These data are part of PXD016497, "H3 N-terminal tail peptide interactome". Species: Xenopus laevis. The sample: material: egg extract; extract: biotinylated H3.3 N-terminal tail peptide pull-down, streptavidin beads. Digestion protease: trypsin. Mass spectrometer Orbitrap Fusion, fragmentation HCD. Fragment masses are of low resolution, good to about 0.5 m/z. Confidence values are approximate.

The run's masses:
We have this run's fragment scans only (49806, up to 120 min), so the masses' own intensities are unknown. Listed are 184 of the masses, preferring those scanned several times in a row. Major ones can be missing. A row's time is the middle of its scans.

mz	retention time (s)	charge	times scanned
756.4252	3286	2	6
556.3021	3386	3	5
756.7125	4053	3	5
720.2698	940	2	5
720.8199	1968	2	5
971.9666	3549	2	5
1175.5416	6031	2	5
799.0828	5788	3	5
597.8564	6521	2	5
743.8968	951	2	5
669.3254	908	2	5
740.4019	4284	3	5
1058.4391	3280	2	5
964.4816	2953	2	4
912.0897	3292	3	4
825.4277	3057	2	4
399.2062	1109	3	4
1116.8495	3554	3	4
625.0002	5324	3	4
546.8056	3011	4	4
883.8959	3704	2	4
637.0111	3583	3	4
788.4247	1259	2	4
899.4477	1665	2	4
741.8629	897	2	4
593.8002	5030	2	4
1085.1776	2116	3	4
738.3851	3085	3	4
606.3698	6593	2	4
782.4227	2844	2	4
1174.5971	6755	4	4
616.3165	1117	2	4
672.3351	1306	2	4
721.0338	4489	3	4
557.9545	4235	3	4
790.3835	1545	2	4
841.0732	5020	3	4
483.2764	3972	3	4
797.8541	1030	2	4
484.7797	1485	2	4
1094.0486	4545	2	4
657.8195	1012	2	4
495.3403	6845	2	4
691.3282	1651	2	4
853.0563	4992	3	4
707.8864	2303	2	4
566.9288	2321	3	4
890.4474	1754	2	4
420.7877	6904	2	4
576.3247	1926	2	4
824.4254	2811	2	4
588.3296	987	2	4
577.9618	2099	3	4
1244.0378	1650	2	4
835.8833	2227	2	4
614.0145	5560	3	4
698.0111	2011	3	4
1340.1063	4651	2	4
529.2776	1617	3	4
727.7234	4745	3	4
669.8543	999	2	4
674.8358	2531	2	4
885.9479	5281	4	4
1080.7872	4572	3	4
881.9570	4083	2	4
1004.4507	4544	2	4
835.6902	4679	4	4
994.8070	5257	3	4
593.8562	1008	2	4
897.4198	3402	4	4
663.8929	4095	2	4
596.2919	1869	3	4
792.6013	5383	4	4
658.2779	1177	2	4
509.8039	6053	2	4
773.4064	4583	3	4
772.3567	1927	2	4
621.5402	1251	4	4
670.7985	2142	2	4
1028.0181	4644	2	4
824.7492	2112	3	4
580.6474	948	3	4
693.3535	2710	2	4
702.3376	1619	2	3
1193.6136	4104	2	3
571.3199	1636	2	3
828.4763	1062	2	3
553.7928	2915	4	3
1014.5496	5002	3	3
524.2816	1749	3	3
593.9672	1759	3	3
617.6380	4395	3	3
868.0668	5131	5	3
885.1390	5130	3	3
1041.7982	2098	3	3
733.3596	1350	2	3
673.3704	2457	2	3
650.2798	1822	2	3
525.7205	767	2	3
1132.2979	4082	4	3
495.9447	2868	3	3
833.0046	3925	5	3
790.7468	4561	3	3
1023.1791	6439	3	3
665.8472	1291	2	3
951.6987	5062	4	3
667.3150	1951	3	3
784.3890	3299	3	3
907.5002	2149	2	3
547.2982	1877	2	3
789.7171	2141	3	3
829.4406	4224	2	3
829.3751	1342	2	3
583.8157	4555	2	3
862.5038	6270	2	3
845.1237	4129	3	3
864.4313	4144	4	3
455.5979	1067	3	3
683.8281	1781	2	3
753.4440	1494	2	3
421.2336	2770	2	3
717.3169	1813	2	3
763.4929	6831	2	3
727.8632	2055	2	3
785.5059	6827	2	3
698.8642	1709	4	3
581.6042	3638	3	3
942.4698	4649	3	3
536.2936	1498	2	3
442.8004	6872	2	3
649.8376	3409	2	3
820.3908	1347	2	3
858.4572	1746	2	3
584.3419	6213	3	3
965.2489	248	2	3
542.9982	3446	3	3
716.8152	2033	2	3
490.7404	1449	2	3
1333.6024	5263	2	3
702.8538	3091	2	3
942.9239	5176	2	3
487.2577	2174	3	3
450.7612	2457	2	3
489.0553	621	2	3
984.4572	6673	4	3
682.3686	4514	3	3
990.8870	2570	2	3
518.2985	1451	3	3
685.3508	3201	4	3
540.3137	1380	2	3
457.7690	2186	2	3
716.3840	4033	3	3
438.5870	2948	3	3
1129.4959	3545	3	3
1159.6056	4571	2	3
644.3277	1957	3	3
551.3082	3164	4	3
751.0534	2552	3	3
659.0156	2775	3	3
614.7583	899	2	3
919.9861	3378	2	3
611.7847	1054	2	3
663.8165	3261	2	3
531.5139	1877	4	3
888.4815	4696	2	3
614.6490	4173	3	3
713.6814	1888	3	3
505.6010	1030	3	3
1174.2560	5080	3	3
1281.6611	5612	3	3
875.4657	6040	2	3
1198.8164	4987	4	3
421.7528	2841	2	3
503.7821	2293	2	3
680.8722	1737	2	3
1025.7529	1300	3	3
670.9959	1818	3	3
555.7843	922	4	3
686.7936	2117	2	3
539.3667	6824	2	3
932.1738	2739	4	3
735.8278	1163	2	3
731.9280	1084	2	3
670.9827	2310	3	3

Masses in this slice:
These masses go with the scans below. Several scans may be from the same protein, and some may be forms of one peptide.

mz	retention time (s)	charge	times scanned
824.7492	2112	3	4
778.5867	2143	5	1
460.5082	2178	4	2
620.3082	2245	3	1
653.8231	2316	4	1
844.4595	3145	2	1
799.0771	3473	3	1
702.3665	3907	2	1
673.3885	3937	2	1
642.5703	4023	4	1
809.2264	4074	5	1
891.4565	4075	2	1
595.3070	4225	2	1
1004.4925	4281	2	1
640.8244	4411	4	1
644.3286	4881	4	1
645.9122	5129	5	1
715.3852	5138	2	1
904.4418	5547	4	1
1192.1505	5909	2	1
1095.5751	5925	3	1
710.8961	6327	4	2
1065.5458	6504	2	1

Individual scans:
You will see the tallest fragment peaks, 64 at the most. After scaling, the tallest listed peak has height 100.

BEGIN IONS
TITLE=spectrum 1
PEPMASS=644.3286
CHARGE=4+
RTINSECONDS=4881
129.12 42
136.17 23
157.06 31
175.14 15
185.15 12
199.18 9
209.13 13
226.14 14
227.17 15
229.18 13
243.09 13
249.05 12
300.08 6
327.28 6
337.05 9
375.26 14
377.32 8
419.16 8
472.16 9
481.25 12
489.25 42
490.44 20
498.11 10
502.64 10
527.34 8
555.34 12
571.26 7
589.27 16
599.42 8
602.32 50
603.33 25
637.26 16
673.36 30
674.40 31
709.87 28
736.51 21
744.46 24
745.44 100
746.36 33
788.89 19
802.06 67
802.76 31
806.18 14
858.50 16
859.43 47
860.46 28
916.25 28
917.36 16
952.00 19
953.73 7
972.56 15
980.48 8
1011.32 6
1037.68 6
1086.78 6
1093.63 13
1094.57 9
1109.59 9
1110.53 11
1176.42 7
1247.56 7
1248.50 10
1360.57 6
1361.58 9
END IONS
Peptide call: NKPDDYQGGRTADAIIDAALNSLR (prob. 90%)
Annotation: imm Y = 136.17 | y1-H2O = 157.06 | y1 = 175.14 | b2-NH3 = 226.14 | b2 = 243.09 | y3 = 375.26 | y4-NH3 = 472.16 | y4 = 489.25 | y5 = 602.32 | y5+i = 603.33 | y6 = 673.36 | b13(2+) = 709.87 | b14-H2O(2+) = 736.51 | y7 = 744.46 | b14(2+) = 745.44 | b15(2+) = 802.06 | b16(2+) = 858.50 | y8 = 859.43 | y8+i = 860.46 | b17(2+) = 916.25 | y9 = 972.56

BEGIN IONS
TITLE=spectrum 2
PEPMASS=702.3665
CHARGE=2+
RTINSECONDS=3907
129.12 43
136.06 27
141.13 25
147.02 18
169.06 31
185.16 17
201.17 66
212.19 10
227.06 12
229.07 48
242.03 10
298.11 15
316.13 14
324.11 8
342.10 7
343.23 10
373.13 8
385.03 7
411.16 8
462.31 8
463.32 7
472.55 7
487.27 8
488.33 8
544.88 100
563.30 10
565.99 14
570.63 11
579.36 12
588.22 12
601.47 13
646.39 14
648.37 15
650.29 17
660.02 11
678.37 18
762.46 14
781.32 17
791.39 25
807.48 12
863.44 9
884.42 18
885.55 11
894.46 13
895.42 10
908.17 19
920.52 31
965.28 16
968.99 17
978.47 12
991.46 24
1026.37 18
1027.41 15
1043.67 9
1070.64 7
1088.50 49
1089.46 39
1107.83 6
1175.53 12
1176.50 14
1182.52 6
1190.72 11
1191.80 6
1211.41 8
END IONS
Peptide call: DLSPAELDTTLTK (prob. 99%)
Annotation: y1-H2O = 129.12 | y1 = 147.02 | a2 = 201.17 | b2 = 229.07 | b3-H2O = 298.11 | b3 = 316.13 | y3-H2O = 343.23 | a4 = 385.03 | y4 = 462.31 | y10(2+) = 544.88 | y5 = 563.30 | y11(2+) = 588.22 | y6 = 678.37 | y7 = 791.39 | y8 = 920.52 | y9 = 991.46 | y10-H2O = 1070.64 | y10 = 1088.50 | y10+i = 1089.46 | y11 = 1175.53

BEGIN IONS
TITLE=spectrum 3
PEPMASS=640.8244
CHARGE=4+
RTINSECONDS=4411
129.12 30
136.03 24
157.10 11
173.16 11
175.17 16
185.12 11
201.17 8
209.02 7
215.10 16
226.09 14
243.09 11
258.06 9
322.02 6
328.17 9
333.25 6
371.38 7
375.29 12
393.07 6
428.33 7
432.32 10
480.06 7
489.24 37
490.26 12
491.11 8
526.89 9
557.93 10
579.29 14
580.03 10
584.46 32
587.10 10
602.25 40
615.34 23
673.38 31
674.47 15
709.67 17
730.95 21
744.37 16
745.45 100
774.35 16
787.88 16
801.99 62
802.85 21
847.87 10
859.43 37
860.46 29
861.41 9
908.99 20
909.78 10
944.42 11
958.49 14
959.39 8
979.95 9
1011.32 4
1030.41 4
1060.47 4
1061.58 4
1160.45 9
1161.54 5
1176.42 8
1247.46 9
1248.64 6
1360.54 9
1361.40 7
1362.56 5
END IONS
Peptide call: NKPDDYQGGRTADAIVDAALNSLR (prob. 99%)
Annotation: imm Y = 136.03 | y1-H2O = 157.10 | y1 = 175.17 | a2 = 215.10 | b2-NH3 = 226.09 | b2 = 243.09 | y3 = 375.29 | y4 = 489.24 | y4+i = 490.26 | y5 = 602.25 | y6 = 673.38 | y6+i = 674.47 | b13(2+) = 709.67 | y7 = 744.37 | b14(2+) = 745.45 | b15(2+) = 801.99 | y8 = 859.43 | b17(2+) = 908.99 | b18(2+) = 944.42 | y9 = 958.49 | y9+i = 959.39 | b19(2+) = 979.95

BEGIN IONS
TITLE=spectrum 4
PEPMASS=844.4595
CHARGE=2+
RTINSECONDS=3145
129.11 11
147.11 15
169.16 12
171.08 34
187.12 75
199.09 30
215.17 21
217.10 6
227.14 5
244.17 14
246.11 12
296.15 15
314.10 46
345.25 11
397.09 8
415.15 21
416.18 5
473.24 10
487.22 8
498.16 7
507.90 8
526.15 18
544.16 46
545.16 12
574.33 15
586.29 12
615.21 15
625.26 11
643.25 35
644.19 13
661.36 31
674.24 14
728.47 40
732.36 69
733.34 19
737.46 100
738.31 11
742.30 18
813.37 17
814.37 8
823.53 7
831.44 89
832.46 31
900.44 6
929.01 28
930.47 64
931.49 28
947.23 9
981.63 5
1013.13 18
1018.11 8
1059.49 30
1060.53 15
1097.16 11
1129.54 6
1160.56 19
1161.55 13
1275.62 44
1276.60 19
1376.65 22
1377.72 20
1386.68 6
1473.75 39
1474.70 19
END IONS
Peptide call: TLPTDTEVVASTQVVK (prob. 99%)
Annotation: y1-H2O = 129.11 | y1 = 147.11 | a2 = 187.12 | b2 = 215.17 | y2 = 246.11 | y3 = 345.25 | y4 = 473.24 | y5 = 574.33 | y6 = 661.36 | y14-H2O(2+) = 728.47 | y7 = 732.36 | y7+i = 733.34 | y14(2+) = 737.46 | y8-H2O = 813.37 | y8 = 831.44 | y8+i = 832.46 | y9 = 930.47 | y9+i = 931.49 | y10 = 1059.49 | y10+i = 1060.53 | y11 = 1160.56 | y11+i = 1161.55 | y12 = 1275.62 | y12+i = 1276.60 | y13 = 1376.65 | y13+i = 1377.72 | y14 = 1473.75 | y14+i = 1474.70

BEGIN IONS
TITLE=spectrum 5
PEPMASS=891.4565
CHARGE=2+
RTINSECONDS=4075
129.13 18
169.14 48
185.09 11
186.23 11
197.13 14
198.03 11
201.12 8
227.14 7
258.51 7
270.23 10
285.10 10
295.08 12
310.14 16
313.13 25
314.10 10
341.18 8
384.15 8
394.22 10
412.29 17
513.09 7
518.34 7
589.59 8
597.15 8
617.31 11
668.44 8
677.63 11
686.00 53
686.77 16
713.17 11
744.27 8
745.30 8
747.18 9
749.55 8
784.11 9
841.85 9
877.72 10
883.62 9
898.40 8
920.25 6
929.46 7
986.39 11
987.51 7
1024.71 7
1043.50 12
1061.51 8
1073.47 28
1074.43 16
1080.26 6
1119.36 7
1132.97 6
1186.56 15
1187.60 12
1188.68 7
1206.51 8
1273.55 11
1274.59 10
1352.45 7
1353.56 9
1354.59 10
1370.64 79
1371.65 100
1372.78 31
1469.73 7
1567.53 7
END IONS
Peptide call: GSAPVPSLSQNFSSLYK (prob. 99%)
Annotation: y1-H2O = 129.13 | a4 = 285.10 | b4-H2O = 295.08 | y2 = 310.14 | b4 = 313.13 | a5 = 384.15 | b5-H2O = 394.22 | b5 = 412.29 | y5 = 597.15 | y12(2+) = 686.00 | y6 = 744.27 | y14(2+) = 784.11 | y8 = 986.39 | y8+i = 987.51 | y9 = 1073.47 | y9+i = 1074.43 | y10 = 1186.56 | y10+i = 1187.60 | y11 = 1273.55 | y11+i = 1274.59 | y12-NH3 = 1353.56 | y12 = 1370.64 | y13 = 1469.73

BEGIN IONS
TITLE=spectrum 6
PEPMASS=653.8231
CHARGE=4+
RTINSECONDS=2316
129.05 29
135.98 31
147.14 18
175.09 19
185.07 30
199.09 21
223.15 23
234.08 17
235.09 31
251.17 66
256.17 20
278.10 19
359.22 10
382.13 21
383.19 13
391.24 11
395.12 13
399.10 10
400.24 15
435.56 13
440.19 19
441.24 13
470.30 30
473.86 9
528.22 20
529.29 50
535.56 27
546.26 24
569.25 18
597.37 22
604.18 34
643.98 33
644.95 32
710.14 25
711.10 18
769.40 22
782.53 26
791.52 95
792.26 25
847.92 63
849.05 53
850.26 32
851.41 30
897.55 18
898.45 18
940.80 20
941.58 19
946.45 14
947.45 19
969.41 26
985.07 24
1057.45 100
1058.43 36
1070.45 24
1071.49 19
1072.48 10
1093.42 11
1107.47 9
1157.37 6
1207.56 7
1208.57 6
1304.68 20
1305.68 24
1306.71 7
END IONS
Peptide call: QSNSEVSSVIYNPHTSLSIEHQR (prob. 99%)
Annotation: imm Y = 135.98 | y1 = 175.09 | b2-NH3 = 199.09 | b4-H2O = 399.10 | y11(3+) = 435.56 | y3 = 440.19 | y12(3+) = 473.86 | b5-H2O or y13(3+) = 528.22 | b5 = 546.26 | y4 = 569.25 | y10(2+) = 604.18 | y12(2+) = 710.14 | y6 = 769.40 | y13-H2O(2+) = 782.53 | y13(2+) = 791.52 | y14(2+) = 847.92 | y15(2+) = 897.55 | y16(2+) = 940.80 | y8 = 969.41 | y9 = 1070.45 | y9+i = 1071.49 | y10 = 1207.56 | y10+i = 1208.57 | y11 = 1304.68

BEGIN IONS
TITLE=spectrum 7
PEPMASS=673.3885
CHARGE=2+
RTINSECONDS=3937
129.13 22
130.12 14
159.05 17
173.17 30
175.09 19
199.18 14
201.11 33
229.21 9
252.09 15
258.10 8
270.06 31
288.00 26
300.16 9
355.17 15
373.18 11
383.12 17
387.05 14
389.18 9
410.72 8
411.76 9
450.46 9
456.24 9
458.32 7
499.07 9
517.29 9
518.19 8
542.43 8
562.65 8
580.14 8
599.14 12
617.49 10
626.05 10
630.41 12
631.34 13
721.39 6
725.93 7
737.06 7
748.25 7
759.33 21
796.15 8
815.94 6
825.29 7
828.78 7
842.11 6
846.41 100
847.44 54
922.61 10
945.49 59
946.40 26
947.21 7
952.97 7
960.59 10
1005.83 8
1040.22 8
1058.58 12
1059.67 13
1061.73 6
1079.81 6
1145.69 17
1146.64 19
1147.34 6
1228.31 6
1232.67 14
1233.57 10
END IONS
Peptide call: ISSLVSELQTIR (prob. 99%)
Annotation: a2 = 173.17 | y1 = 175.09 | b2 = 201.11 | b3-H2O or y2-H2O = 270.06 | b3 or y2 = 288.00 | a4 = 373.18 | b4-H2O = 383.12 | y3 = 389.18 | y4 = 517.29 | y5 = 630.41 | y6 = 759.33 | y7 = 846.41 | y7+i = 847.44 | y8 = 945.49 | y8+i = 946.40 | y9 or b10 = 1058.58 | y10 = 1145.69 | y11 = 1232.67 | y11+i = 1233.57

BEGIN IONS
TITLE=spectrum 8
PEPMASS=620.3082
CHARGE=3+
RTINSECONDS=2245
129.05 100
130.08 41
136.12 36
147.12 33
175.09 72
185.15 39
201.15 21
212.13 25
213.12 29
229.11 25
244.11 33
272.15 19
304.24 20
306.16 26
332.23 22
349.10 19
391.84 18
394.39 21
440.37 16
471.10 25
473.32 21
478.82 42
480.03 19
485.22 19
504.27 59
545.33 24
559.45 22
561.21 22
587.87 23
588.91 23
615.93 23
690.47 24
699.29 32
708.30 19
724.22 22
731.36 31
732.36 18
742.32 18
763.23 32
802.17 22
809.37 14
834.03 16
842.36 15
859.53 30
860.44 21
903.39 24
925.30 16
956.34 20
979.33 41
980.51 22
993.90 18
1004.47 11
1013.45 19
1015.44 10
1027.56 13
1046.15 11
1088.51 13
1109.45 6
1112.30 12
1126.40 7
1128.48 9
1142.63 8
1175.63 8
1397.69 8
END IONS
Peptide call: FWKPGTEGPGANIAEER (prob. 99%)
Annotation: y1 = 175.09 | y2 = 304.24 | a2 = 306.16 | y9(2+) = 478.82 | y4 = 504.27 | y14-H2O(2+) = 690.47 | y14(2+) = 699.29 | y6 = 731.36 | y6+i = 732.36 | y15(2+) = 763.23 | b16-H2O(2+) = 834.03 | y8 = 859.53 | y8+i = 860.44 | b8 = 903.39 | y9 = 956.34 | y10 = 1013.45 | b11 = 1128.48 | y11 = 1142.63 | y14 = 1397.69

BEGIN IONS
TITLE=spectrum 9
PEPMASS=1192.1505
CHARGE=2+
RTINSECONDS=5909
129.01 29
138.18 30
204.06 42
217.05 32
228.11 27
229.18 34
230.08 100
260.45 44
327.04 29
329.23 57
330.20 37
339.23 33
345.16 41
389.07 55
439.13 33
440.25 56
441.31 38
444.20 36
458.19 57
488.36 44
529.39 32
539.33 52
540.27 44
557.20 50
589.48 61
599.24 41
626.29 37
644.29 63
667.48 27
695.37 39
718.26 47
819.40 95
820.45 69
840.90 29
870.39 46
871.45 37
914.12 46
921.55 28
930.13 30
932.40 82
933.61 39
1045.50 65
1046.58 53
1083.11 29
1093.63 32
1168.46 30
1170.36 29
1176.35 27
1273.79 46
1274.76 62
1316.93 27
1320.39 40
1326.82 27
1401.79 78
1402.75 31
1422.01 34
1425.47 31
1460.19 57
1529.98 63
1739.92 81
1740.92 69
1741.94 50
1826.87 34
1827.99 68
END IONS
Peptide call: LDTQVSPLQQEVLLTETVELK (prob. 99%)
Annotation: y1-H2O = 129.01 | b2 = 229.18 | y3 = 389.07 | b4-H2O = 440.25 | b4 = 458.19 | y4 = 488.36 | b5-H2O = 539.33 | b5 = 557.20 | y5 = 589.48 | b6-H2O = 626.29 | b6 = 644.29 | y6 = 718.26 | y7 = 819.40 | y15(2+) = 870.39 | y16(2+) = 914.12 | y8 = 932.40 | y9 = 1045.50 | y9+i = 1046.58 | y11 = 1273.79 | y12 = 1401.79 | y12+i = 1402.75 | y13 = 1529.98 | y15 = 1739.92 | y15+i = 1740.92 | y16 = 1826.87

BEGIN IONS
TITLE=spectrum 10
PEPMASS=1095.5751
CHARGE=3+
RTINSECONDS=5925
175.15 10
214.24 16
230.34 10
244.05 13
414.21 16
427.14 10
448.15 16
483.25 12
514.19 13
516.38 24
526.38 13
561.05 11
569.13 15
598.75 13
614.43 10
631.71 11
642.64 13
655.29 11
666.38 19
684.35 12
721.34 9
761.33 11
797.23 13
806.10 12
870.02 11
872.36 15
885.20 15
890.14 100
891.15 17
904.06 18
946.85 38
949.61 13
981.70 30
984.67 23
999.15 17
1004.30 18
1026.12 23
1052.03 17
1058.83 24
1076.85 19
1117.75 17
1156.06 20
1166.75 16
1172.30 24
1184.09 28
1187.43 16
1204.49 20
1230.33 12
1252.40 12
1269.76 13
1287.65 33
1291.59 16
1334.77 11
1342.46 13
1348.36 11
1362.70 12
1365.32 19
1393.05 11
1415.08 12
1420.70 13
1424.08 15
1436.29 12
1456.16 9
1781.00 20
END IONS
Peptide call: VANEFGSSQSEVSALPASQGSSTVHILSLLLR (prob. 90%)
Annotation: y1 = 175.15 | b4 = 414.21 | y4 = 514.19 | y18(3+) = 631.71 | y19(3+) = 655.29 | y20(3+) = 684.35 | y15(2+) = 806.10 | y17(2+) = 890.14 | y18(2+) = 946.85 | b22-H2O(2+) = 1052.03 | b27(2+) = 1342.46 | y27(2+) = 1362.70 | y28(2+) = 1436.29

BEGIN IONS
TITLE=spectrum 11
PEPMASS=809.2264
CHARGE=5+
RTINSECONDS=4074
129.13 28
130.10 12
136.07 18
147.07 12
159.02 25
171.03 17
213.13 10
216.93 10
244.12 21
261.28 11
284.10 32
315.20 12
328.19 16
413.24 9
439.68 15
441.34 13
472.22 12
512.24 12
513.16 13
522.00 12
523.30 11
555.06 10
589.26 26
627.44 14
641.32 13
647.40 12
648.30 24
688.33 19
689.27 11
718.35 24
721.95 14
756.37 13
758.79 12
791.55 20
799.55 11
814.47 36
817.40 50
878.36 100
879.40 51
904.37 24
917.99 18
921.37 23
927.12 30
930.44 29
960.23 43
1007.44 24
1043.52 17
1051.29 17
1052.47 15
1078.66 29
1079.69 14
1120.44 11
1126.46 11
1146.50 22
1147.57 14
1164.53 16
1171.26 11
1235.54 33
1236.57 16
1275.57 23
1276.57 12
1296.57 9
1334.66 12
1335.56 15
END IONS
Peptide call: TVRDGHELHIHPTSVLYAEKPPNWVLFSEVVQTNK with an M+1 precursor (prob. 99%)
Annotation: y1-H2O = 129.13 | imm Y = 136.07 | y1 = 147.07 | imm W = 159.02 | y2-NH3 = 244.12 | y2 = 261.28 | b4 = 472.22 | b5-NH3 = 512.24 | b9(2+) = 523.30 | y5 = 589.26 | b6-H2O or b11(2+) = 648.30 | y6 = 688.33 | y7 = 817.40 | y8 = 904.37 | b24(3+) = 927.12 | b25(3+) = 960.23 | y18(2+) = 1043.52 | y9 = 1051.29 | b19(2+) = 1078.66 | y10-H2O = 1146.50 | y10-H2O+i = 1147.57 | y10 = 1164.53 | b23(2+) = 1296.57

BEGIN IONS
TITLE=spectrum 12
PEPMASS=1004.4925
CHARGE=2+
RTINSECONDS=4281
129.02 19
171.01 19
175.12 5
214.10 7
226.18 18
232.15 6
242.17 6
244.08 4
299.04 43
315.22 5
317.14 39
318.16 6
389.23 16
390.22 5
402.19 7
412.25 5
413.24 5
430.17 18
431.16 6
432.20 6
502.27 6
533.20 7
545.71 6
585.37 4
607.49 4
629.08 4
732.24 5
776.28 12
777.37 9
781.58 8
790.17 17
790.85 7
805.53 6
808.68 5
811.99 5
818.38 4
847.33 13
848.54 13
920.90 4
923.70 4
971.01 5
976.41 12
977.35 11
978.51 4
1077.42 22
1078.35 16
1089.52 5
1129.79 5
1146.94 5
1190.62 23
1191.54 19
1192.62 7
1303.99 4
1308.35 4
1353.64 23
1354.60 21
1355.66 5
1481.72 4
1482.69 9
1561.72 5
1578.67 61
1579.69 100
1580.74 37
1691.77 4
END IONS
Peptide call: STQIPQYLTEAGWTAEGR (prob. 99%)
Annotation: b2-H2O = 171.01 | y1 = 175.12 | y2-H2O = 214.10 | y2 = 232.15 | b3-H2O = 299.04 | b3 = 317.14 | a4 = 402.19 | b4-H2O = 412.25 | b4-NH3 = 413.24 | b4 = 430.17 | b4+i = 431.16 | y4 = 432.20 | y5 = 533.20 | y7 = 776.28 | y14(2+) = 790.17 | b7 = 818.38 | y8 = 847.33 | y9 = 976.41 | y10 = 1077.42 | y10+i = 1078.35 | y11 = 1190.62 | y11+i = 1191.54 | y12 = 1353.64 | y12+i = 1354.60 | y13 = 1481.72 | y14-NH3 = 1561.72 | y14 = 1578.67 | y15 = 1691.77

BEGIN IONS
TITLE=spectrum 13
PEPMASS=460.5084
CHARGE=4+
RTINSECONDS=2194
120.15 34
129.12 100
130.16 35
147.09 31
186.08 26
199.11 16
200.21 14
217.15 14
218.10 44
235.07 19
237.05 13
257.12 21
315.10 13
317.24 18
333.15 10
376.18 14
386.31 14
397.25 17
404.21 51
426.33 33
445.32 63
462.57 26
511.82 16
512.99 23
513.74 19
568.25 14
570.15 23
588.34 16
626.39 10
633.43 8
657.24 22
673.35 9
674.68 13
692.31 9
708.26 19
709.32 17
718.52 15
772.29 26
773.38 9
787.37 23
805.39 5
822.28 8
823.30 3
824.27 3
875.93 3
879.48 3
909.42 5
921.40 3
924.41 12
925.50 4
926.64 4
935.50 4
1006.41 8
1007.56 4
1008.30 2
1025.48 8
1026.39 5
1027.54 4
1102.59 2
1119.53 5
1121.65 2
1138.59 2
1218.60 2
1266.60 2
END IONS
Peptide call: AGKFPSLLTHNENLVAK (prob. 99%)
Annotation: imm F = 120.15 | y1 = 147.09 | y2 = 218.10 | b3 = 257.12 | y3 = 317.24 | a4 = 376.18 | b4 = 404.21 | y8(2+) = 462.57 | y9(2+) = 513.74 | y10(2+) or b6-H2O = 570.15 | b6 = 588.34 | y11(2+) = 626.39 | y6 = 673.35 | y13(2+) = 718.52 | y7 = 787.37 | y8 = 924.41 | y8+i = 925.50 | y9 = 1025.48 | y9+i = 1026.39 | y10-NH3 = 1121.65 | y10 = 1138.59

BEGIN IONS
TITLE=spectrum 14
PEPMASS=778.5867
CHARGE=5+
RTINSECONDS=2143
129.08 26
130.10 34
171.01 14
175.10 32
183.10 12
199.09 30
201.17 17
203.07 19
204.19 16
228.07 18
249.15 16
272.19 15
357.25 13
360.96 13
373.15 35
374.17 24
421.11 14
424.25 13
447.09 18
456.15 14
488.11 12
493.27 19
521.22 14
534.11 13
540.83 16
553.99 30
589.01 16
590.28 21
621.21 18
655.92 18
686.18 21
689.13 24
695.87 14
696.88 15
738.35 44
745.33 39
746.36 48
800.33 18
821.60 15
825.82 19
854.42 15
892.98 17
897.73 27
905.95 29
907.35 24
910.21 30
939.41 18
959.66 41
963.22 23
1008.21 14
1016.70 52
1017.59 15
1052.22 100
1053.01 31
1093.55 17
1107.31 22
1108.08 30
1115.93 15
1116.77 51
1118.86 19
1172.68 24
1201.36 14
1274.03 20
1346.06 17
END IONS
Peptide call: TTSTPTPPQSTVGSSEVQANGESVHHVTVVVRPDDGSK with an M+1 precursor (prob. 80%); alternatively TTSTPTPPQSTVGSSEVQAN(+0.98)GESVHHVTVVVRPDDGSK (prob. 10%)
Either deamidation, or the instrument picked a heavier isotope.
Annotation, assuming the first: y1-H2O = 129.08 | a2 = 175.10 | b2 = 203.07 | b3-H2O = 272.19 | b4-H2O = 373.15 | b5 = 488.11 | y5 = 521.22 | b7 = 686.18 | y26(3+) = 897.73 | y18(2+) = 959.66 | y19(2+) = 1016.70 | y20(2+) = 1052.22 | y21(2+) = 1115.93 | y11 = 1172.68 | y24(2+) = 1274.03 | y26(2+) = 1346.06

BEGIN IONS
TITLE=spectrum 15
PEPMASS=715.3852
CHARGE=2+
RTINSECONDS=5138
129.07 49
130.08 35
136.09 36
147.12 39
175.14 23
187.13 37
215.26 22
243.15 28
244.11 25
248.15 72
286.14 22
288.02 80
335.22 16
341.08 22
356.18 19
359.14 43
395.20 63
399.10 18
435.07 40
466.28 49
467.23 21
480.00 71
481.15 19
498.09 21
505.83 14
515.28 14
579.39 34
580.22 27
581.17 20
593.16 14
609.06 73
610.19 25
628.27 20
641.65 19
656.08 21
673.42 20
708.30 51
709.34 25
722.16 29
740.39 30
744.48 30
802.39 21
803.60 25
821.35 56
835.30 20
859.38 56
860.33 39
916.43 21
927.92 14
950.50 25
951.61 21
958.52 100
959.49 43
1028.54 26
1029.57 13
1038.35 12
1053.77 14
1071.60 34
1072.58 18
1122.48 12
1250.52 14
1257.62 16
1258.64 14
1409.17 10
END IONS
Compared with scan 3, the neutral mass is about 1130.51 Da lighter. Shared peaks include that scan's y1, y6, y7, y8 and y9.
Peptide call: TADAIVDAALNSLR (prob. 98%)
Annotation: y1 = 175.14 | b3 or y2 = 288.02 | b4-H2O = 341.08 | b4 = 359.14 | y9(2+) = 480.00 | y6 = 673.42 | y7 = 744.48 | y8 = 859.38 | y8+i = 860.33 | y9 = 958.52 | y9+i = 959.49 | b11-NH3 = 1038.35 | y10 = 1071.60 | y10+i = 1072.58 | y12 = 1257.62 | y12+i = 1258.64

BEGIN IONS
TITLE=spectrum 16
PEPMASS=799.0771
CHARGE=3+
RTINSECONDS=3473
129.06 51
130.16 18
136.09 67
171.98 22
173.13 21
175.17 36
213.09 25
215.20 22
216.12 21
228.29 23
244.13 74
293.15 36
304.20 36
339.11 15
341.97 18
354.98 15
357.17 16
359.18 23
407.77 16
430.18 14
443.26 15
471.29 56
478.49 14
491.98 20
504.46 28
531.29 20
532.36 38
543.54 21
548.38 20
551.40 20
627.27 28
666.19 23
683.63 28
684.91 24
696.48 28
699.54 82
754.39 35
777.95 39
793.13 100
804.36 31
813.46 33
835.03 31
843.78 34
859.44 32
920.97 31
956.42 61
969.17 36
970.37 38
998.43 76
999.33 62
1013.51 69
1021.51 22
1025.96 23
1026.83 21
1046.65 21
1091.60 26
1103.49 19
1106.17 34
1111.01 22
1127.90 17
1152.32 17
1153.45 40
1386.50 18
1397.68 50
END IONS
Compared with scan 8, the neutral mass is about 536.31 Da heavier. Shared peaks include scan 8's y1, y2, y8, y9, y10, y14 and y14(2+).
Peptide call: (+42.01)-AAPVRFWKPGTEGPGANIAEER (prob. 99%)
Annotation: y1 = 175.17 | y2 = 304.20 | y8(2+) = 430.18 | b9(2+) = 548.38 | b11(2+) = 627.27 | y14(2+) = 699.54 | precursor-H2O(3+) = 793.13 | y8 = 859.44 | y9 = 956.42 | b8 = 998.43 | b8+i = 999.33 | y10 = 1013.51 | b20(2+) = 1046.65 | y20(2+) = 1106.17 | b21(2+) = 1111.01 | y14 = 1397.68

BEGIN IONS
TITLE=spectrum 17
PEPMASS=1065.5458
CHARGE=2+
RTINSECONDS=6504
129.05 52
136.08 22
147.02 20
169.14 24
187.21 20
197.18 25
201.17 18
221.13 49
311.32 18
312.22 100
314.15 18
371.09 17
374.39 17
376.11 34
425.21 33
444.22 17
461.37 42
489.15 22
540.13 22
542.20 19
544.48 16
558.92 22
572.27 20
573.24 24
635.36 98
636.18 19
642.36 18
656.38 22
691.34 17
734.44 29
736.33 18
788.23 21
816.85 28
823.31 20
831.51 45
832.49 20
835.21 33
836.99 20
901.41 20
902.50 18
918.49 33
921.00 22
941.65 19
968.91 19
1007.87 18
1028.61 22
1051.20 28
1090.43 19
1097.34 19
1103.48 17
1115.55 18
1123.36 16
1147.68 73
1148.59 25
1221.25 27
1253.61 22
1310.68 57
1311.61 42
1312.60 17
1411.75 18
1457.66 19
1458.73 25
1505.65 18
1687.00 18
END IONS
Peptide call: TFPVDIFYTQSPVPDYLK (prob. 98%)
Annotation: y1-H2O = 129.05 | imm Y = 136.08 | y1 = 147.02 | a2 = 221.13 | b5-H2O = 542.20 | y5 = 635.36 | y5+i = 636.18 | y6 = 734.44 | y7 = 831.51 | y7+i = 832.49 | y8-NH3 = 901.41 | y8 = 918.49 | y16(2+) = 941.65 | y9-H2O = 1028.61 | y10 = 1147.68 | y10+i = 1148.59 | y11 = 1310.68 | y11+i = 1311.61 | y12 = 1457.66

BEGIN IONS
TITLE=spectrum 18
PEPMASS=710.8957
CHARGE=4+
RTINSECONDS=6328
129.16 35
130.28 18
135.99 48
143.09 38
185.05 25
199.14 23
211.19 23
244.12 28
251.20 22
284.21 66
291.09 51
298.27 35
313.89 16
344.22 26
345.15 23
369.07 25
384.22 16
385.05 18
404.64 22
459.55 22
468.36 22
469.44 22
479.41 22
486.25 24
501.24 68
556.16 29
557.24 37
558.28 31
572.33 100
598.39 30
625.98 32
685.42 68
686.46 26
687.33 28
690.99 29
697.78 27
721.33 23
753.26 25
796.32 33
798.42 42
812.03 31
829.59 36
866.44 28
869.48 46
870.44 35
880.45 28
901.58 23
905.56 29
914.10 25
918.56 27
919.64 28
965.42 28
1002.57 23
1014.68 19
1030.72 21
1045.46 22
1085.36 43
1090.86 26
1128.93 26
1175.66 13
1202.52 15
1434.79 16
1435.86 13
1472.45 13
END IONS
Peptide call: GILVMASQYQQPAEKDLVAILAPLSGK (prob. 90%)
Annotation: imm Y = 135.99 | a2 = 143.09 | y5(2+) = 251.20 | b3 = 284.21 | y3 = 291.09 | a5 = 486.25 | y5 = 501.24 | y6 = 572.33 | y7 = 685.42 | y7+i = 686.46 | y8 = 798.42 | y17-H2O(2+) = 866.44 | y9 = 869.48 | b16(2+) = 880.45 | y20(2+) = 1085.36 | y21(2+) = 1128.93 | b11-NH3 = 1202.52

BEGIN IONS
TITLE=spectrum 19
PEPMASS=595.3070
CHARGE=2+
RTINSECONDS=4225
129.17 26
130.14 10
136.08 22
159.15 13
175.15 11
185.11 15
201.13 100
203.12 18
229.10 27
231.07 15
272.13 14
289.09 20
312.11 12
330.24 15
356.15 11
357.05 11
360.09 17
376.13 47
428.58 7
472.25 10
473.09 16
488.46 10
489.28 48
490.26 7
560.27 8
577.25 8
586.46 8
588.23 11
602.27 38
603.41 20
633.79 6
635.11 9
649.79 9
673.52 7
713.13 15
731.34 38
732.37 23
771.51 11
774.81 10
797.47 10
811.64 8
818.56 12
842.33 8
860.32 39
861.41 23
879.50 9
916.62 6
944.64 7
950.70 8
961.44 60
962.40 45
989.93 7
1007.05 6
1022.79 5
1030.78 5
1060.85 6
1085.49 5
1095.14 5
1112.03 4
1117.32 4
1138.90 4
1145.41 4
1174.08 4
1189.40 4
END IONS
Peptide call: DITEEILSGGR (prob. 99%)
Annotation: y1 = 175.15 | a2 = 201.13 | b2 = 229.10 | y3-NH3 = 272.13 | y3 = 289.09 | b3-H2O = 312.11 | b3 = 330.24 | y4 = 376.13 | y5-NH3 or y9-H2O(2+) = 472.25 | y5 = 489.28 | y5+i = 490.26 | a5 = 560.27 | precursor-H2O(2+) = 586.46 | b5 = 588.23 | y6 = 602.27 | y6+i = 603.41 | y7 = 731.34 | y7+i = 732.37 | y8-H2O = 842.33 | y8 = 860.32 | y8+i = 861.41 | y9 = 961.44 | y9+i = 962.40

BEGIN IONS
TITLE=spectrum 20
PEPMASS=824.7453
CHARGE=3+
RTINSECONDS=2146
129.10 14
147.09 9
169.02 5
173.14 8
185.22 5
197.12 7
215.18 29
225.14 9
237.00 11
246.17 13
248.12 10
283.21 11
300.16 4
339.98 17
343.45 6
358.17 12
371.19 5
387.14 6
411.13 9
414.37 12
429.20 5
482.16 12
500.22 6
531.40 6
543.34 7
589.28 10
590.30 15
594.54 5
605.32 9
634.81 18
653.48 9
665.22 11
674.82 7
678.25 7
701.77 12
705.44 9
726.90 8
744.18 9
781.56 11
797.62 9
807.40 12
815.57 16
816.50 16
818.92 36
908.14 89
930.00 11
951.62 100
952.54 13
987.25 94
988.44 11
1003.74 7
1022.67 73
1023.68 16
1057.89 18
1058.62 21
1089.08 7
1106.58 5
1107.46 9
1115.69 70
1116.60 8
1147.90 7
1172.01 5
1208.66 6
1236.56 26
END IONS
Peptide call: ELDAAASPEEKTRLNEELTEAR (prob. 90%)
Annotation: a2 or b4(2+) = 215.18 | b2-H2O = 225.14 | y2 = 246.17 | b3 = 358.17 | b4-H2O = 411.13 | b4 = 429.20 | b5-H2O = 482.16 | b5 = 500.22 | a6 = 543.34 | y5 = 589.28 | y16(3+) = 634.81 | y20(3+) = 744.18 | precursor-H2O(3+) = 818.92 | y15(2+) = 908.14 | y16(2+) = 951.62 | y17(2+) = 987.25 | y18(2+) = 1022.67 | y19(2+) = 1057.89 | y20-H2O(2+) = 1106.58 | y20(2+) = 1115.69 | y21(2+) = 1172.01

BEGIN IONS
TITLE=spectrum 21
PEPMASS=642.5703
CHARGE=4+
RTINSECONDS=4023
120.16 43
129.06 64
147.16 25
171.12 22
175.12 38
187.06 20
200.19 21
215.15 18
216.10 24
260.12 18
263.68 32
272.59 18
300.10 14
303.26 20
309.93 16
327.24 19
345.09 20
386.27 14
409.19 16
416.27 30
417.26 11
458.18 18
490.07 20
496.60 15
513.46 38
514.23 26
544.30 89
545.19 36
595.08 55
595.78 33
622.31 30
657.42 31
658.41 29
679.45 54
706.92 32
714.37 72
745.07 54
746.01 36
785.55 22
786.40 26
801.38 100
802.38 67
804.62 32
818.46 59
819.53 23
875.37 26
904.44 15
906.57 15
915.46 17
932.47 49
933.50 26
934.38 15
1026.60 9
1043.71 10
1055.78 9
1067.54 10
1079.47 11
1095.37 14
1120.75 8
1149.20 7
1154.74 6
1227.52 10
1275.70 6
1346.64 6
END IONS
Peptide call: SKEIGGDVEKQADMFMSGIQLQR (prob. 99%)
Annotation: imm F = 120.16 | y1 = 175.12 | b2 = 216.10 | y4(2+) = 272.59 | y2 = 303.26 | b3-H2O = 327.24 | b3 = 345.09 | y3 = 416.27 | y3+i = 417.26 | b4 or b9(2+) = 458.18 | y4 = 544.30 | y4+i = 545.19 | y5 = 657.42 | b13(2+) = 679.45 | y6 = 714.37 | b14(2+) = 745.07 | b8 = 786.40 | y7 = 801.38 | y7+i = 802.38 | b15(2+) = 818.46 | b16-NH3(2+) or b16-H2O(2+) = 875.37 | b9 = 915.46 | y8 = 932.47 | y8+i = 933.50 | y19(2+) = 1055.78 | b20-H2O(2+) = 1067.54 | y9 = 1079.47

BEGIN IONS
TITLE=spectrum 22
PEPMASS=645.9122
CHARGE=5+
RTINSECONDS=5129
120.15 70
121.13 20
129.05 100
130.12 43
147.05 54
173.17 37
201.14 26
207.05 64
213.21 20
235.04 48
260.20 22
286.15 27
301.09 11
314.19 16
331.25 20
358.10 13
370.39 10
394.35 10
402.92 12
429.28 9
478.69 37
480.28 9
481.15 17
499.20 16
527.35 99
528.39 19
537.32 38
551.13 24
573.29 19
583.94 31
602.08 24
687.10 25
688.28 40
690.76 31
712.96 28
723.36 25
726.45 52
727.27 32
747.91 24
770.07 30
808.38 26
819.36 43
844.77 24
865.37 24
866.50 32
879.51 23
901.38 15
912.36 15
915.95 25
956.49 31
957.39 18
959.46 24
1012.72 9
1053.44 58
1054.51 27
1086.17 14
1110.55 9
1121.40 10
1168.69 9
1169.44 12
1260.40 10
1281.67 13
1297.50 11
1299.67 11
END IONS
Peptide call: FSLCVLGDQQHCDEAKAVDLPHMDIEALK (prob. 99%)
Annotation: imm F = 120.15 | y1-H2O = 129.05 | y1 = 147.05 | a2 = 207.05 | b2 = 235.04 | y2 = 260.20 | y3-NH3 = 314.19 | y3 = 331.25 | y8(2+) = 478.69 | y14(3+) or y9(2+) = 527.35 | y15(3+) = 551.13 | y5 = 573.29 | y10(2+) = 583.94 | y6 = 688.28 | y12(2+) = 690.76 | y13(2+) = 726.45 | y7 = 819.36 | y8 = 956.49 | y8+i = 957.39 | y9 = 1053.44 | y9+i = 1054.51 | y11 = 1281.67

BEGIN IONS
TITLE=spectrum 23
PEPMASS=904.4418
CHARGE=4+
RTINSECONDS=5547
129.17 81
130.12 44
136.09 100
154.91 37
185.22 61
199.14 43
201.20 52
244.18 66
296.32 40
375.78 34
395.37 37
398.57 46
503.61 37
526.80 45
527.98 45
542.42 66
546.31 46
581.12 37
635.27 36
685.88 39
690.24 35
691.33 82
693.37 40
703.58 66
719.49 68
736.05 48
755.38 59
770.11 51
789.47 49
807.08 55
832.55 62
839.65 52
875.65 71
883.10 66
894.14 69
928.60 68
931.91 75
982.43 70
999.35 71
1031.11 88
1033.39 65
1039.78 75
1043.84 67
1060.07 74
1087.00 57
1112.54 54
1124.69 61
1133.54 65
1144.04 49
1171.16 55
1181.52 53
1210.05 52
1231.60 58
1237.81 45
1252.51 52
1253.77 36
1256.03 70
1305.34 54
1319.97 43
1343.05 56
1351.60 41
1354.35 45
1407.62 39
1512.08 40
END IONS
Peptide call: unassigned

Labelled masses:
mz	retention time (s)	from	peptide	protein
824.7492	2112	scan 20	ELDAAASPEEKTRLNEELTEAR	eif4g1.L
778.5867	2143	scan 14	TTSTPTPPQSTVGSSEVQANGESVHHVTVVVRPDDGSK with an M+1 precursor (uncertain)	eif4g1.L
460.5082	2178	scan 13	AGKFPSLLTHNENLVAK	rpl10a
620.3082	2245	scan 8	FWKPGTEGPGANIAEER	dhx35.S
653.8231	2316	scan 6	QSNSEVSSVIYNPHTSLSIEHQR	dhx35.S
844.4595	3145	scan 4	TLPTDTEVVASTQVVK	a variant or close relative of eif4g1.L
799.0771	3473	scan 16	(+42.01)-AAPVRFWKPGTEGPGANIAEER	dhx35.S
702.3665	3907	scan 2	DLSPAELDTTLTK	a variant or close relative of eif4g1.L
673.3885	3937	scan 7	ISSLVSELQTIR	ttf2.S
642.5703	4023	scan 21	SKEIGGDVEKQADMFMSGIQLQR	cap1.S
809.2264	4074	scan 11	TVRDGHELHIHPTSVLYAEKPPNWVLFSEVVQTNK with an M+1 precursor	dhx35.S
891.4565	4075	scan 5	GSAPVPSLSQNFSSLYK	ttf2.S
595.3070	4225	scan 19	DITEEILSGGR	eif4g1.L
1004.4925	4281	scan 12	STQIPQYLTEAGWTAEGR	dhx35.S
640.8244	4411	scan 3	NKPDDYQGGRTADAIVDAALNSLR	a variant or close relative of pdia6.S
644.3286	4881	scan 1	NKPDDYQGGRTADAIIDAALNSLR	pdia6.S
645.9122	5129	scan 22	FSLCVLGDQQHCDEAKAVDLPHMDIEALK	rpl10a
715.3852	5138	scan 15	TADAIVDAALNSLR	a variant or close relative of pdia6.S
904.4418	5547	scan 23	unknown	-
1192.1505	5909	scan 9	LDTQVSPLQQEVLLTETVELK	a variant or close relative of eif4g1.L
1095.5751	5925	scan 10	VANEFGSSQSEVSALPASQGSSTVHILSLLLR	ttf2.S
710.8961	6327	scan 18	GILVMASQYQQPAEKDLVAILAPLSGK	cap1.S
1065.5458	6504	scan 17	TFPVDIFYTQSPVPDYLK	dhx35.S

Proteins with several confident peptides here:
- Scans 1, 3 and 15: 3 peptides of Protein disulfide-isomerase A6 (pdia6.S, Q7ZWN2) or of its close relatives.
- Scans 2, 4, 9, 14, 19 and 20: 6 peptides of Eukaryotic Translation initiation factor 4 gamma 1 isoform X1 (eif4g1.L, A0A8J0V8H5) or of its close relatives.
- Scans 5, 7 and 10: 3 peptides of Transcription termination factor 2 (ttf2.S, A0A8J0UIA0). These scans cover residues 522-538, 916-947 and 1018-1029 of its 1188 residues.
- Scans 6, 8, 11, 12, 16 and 17: 6 peptides of Probable ATP-dependent RNA helicase DHX35 (dhx35.S, A0A974BTL4). These scans cover residues 2-46, 79-96, 237-254 and 624-658 of its 698 residues.
- Scans 13 and 22: 2 peptides of Large ribosomal subunit protein uL1 (rpl10a, Q7ZYS8). These scans cover residues 63-91 and 131-147 of its 217 residues.
- Scans 18 and 21: 2 peptides of Adenylyl cyclase-associated protein (cap1.S, Q8UVR6). These scans cover residues 56-105 of its 475 residues.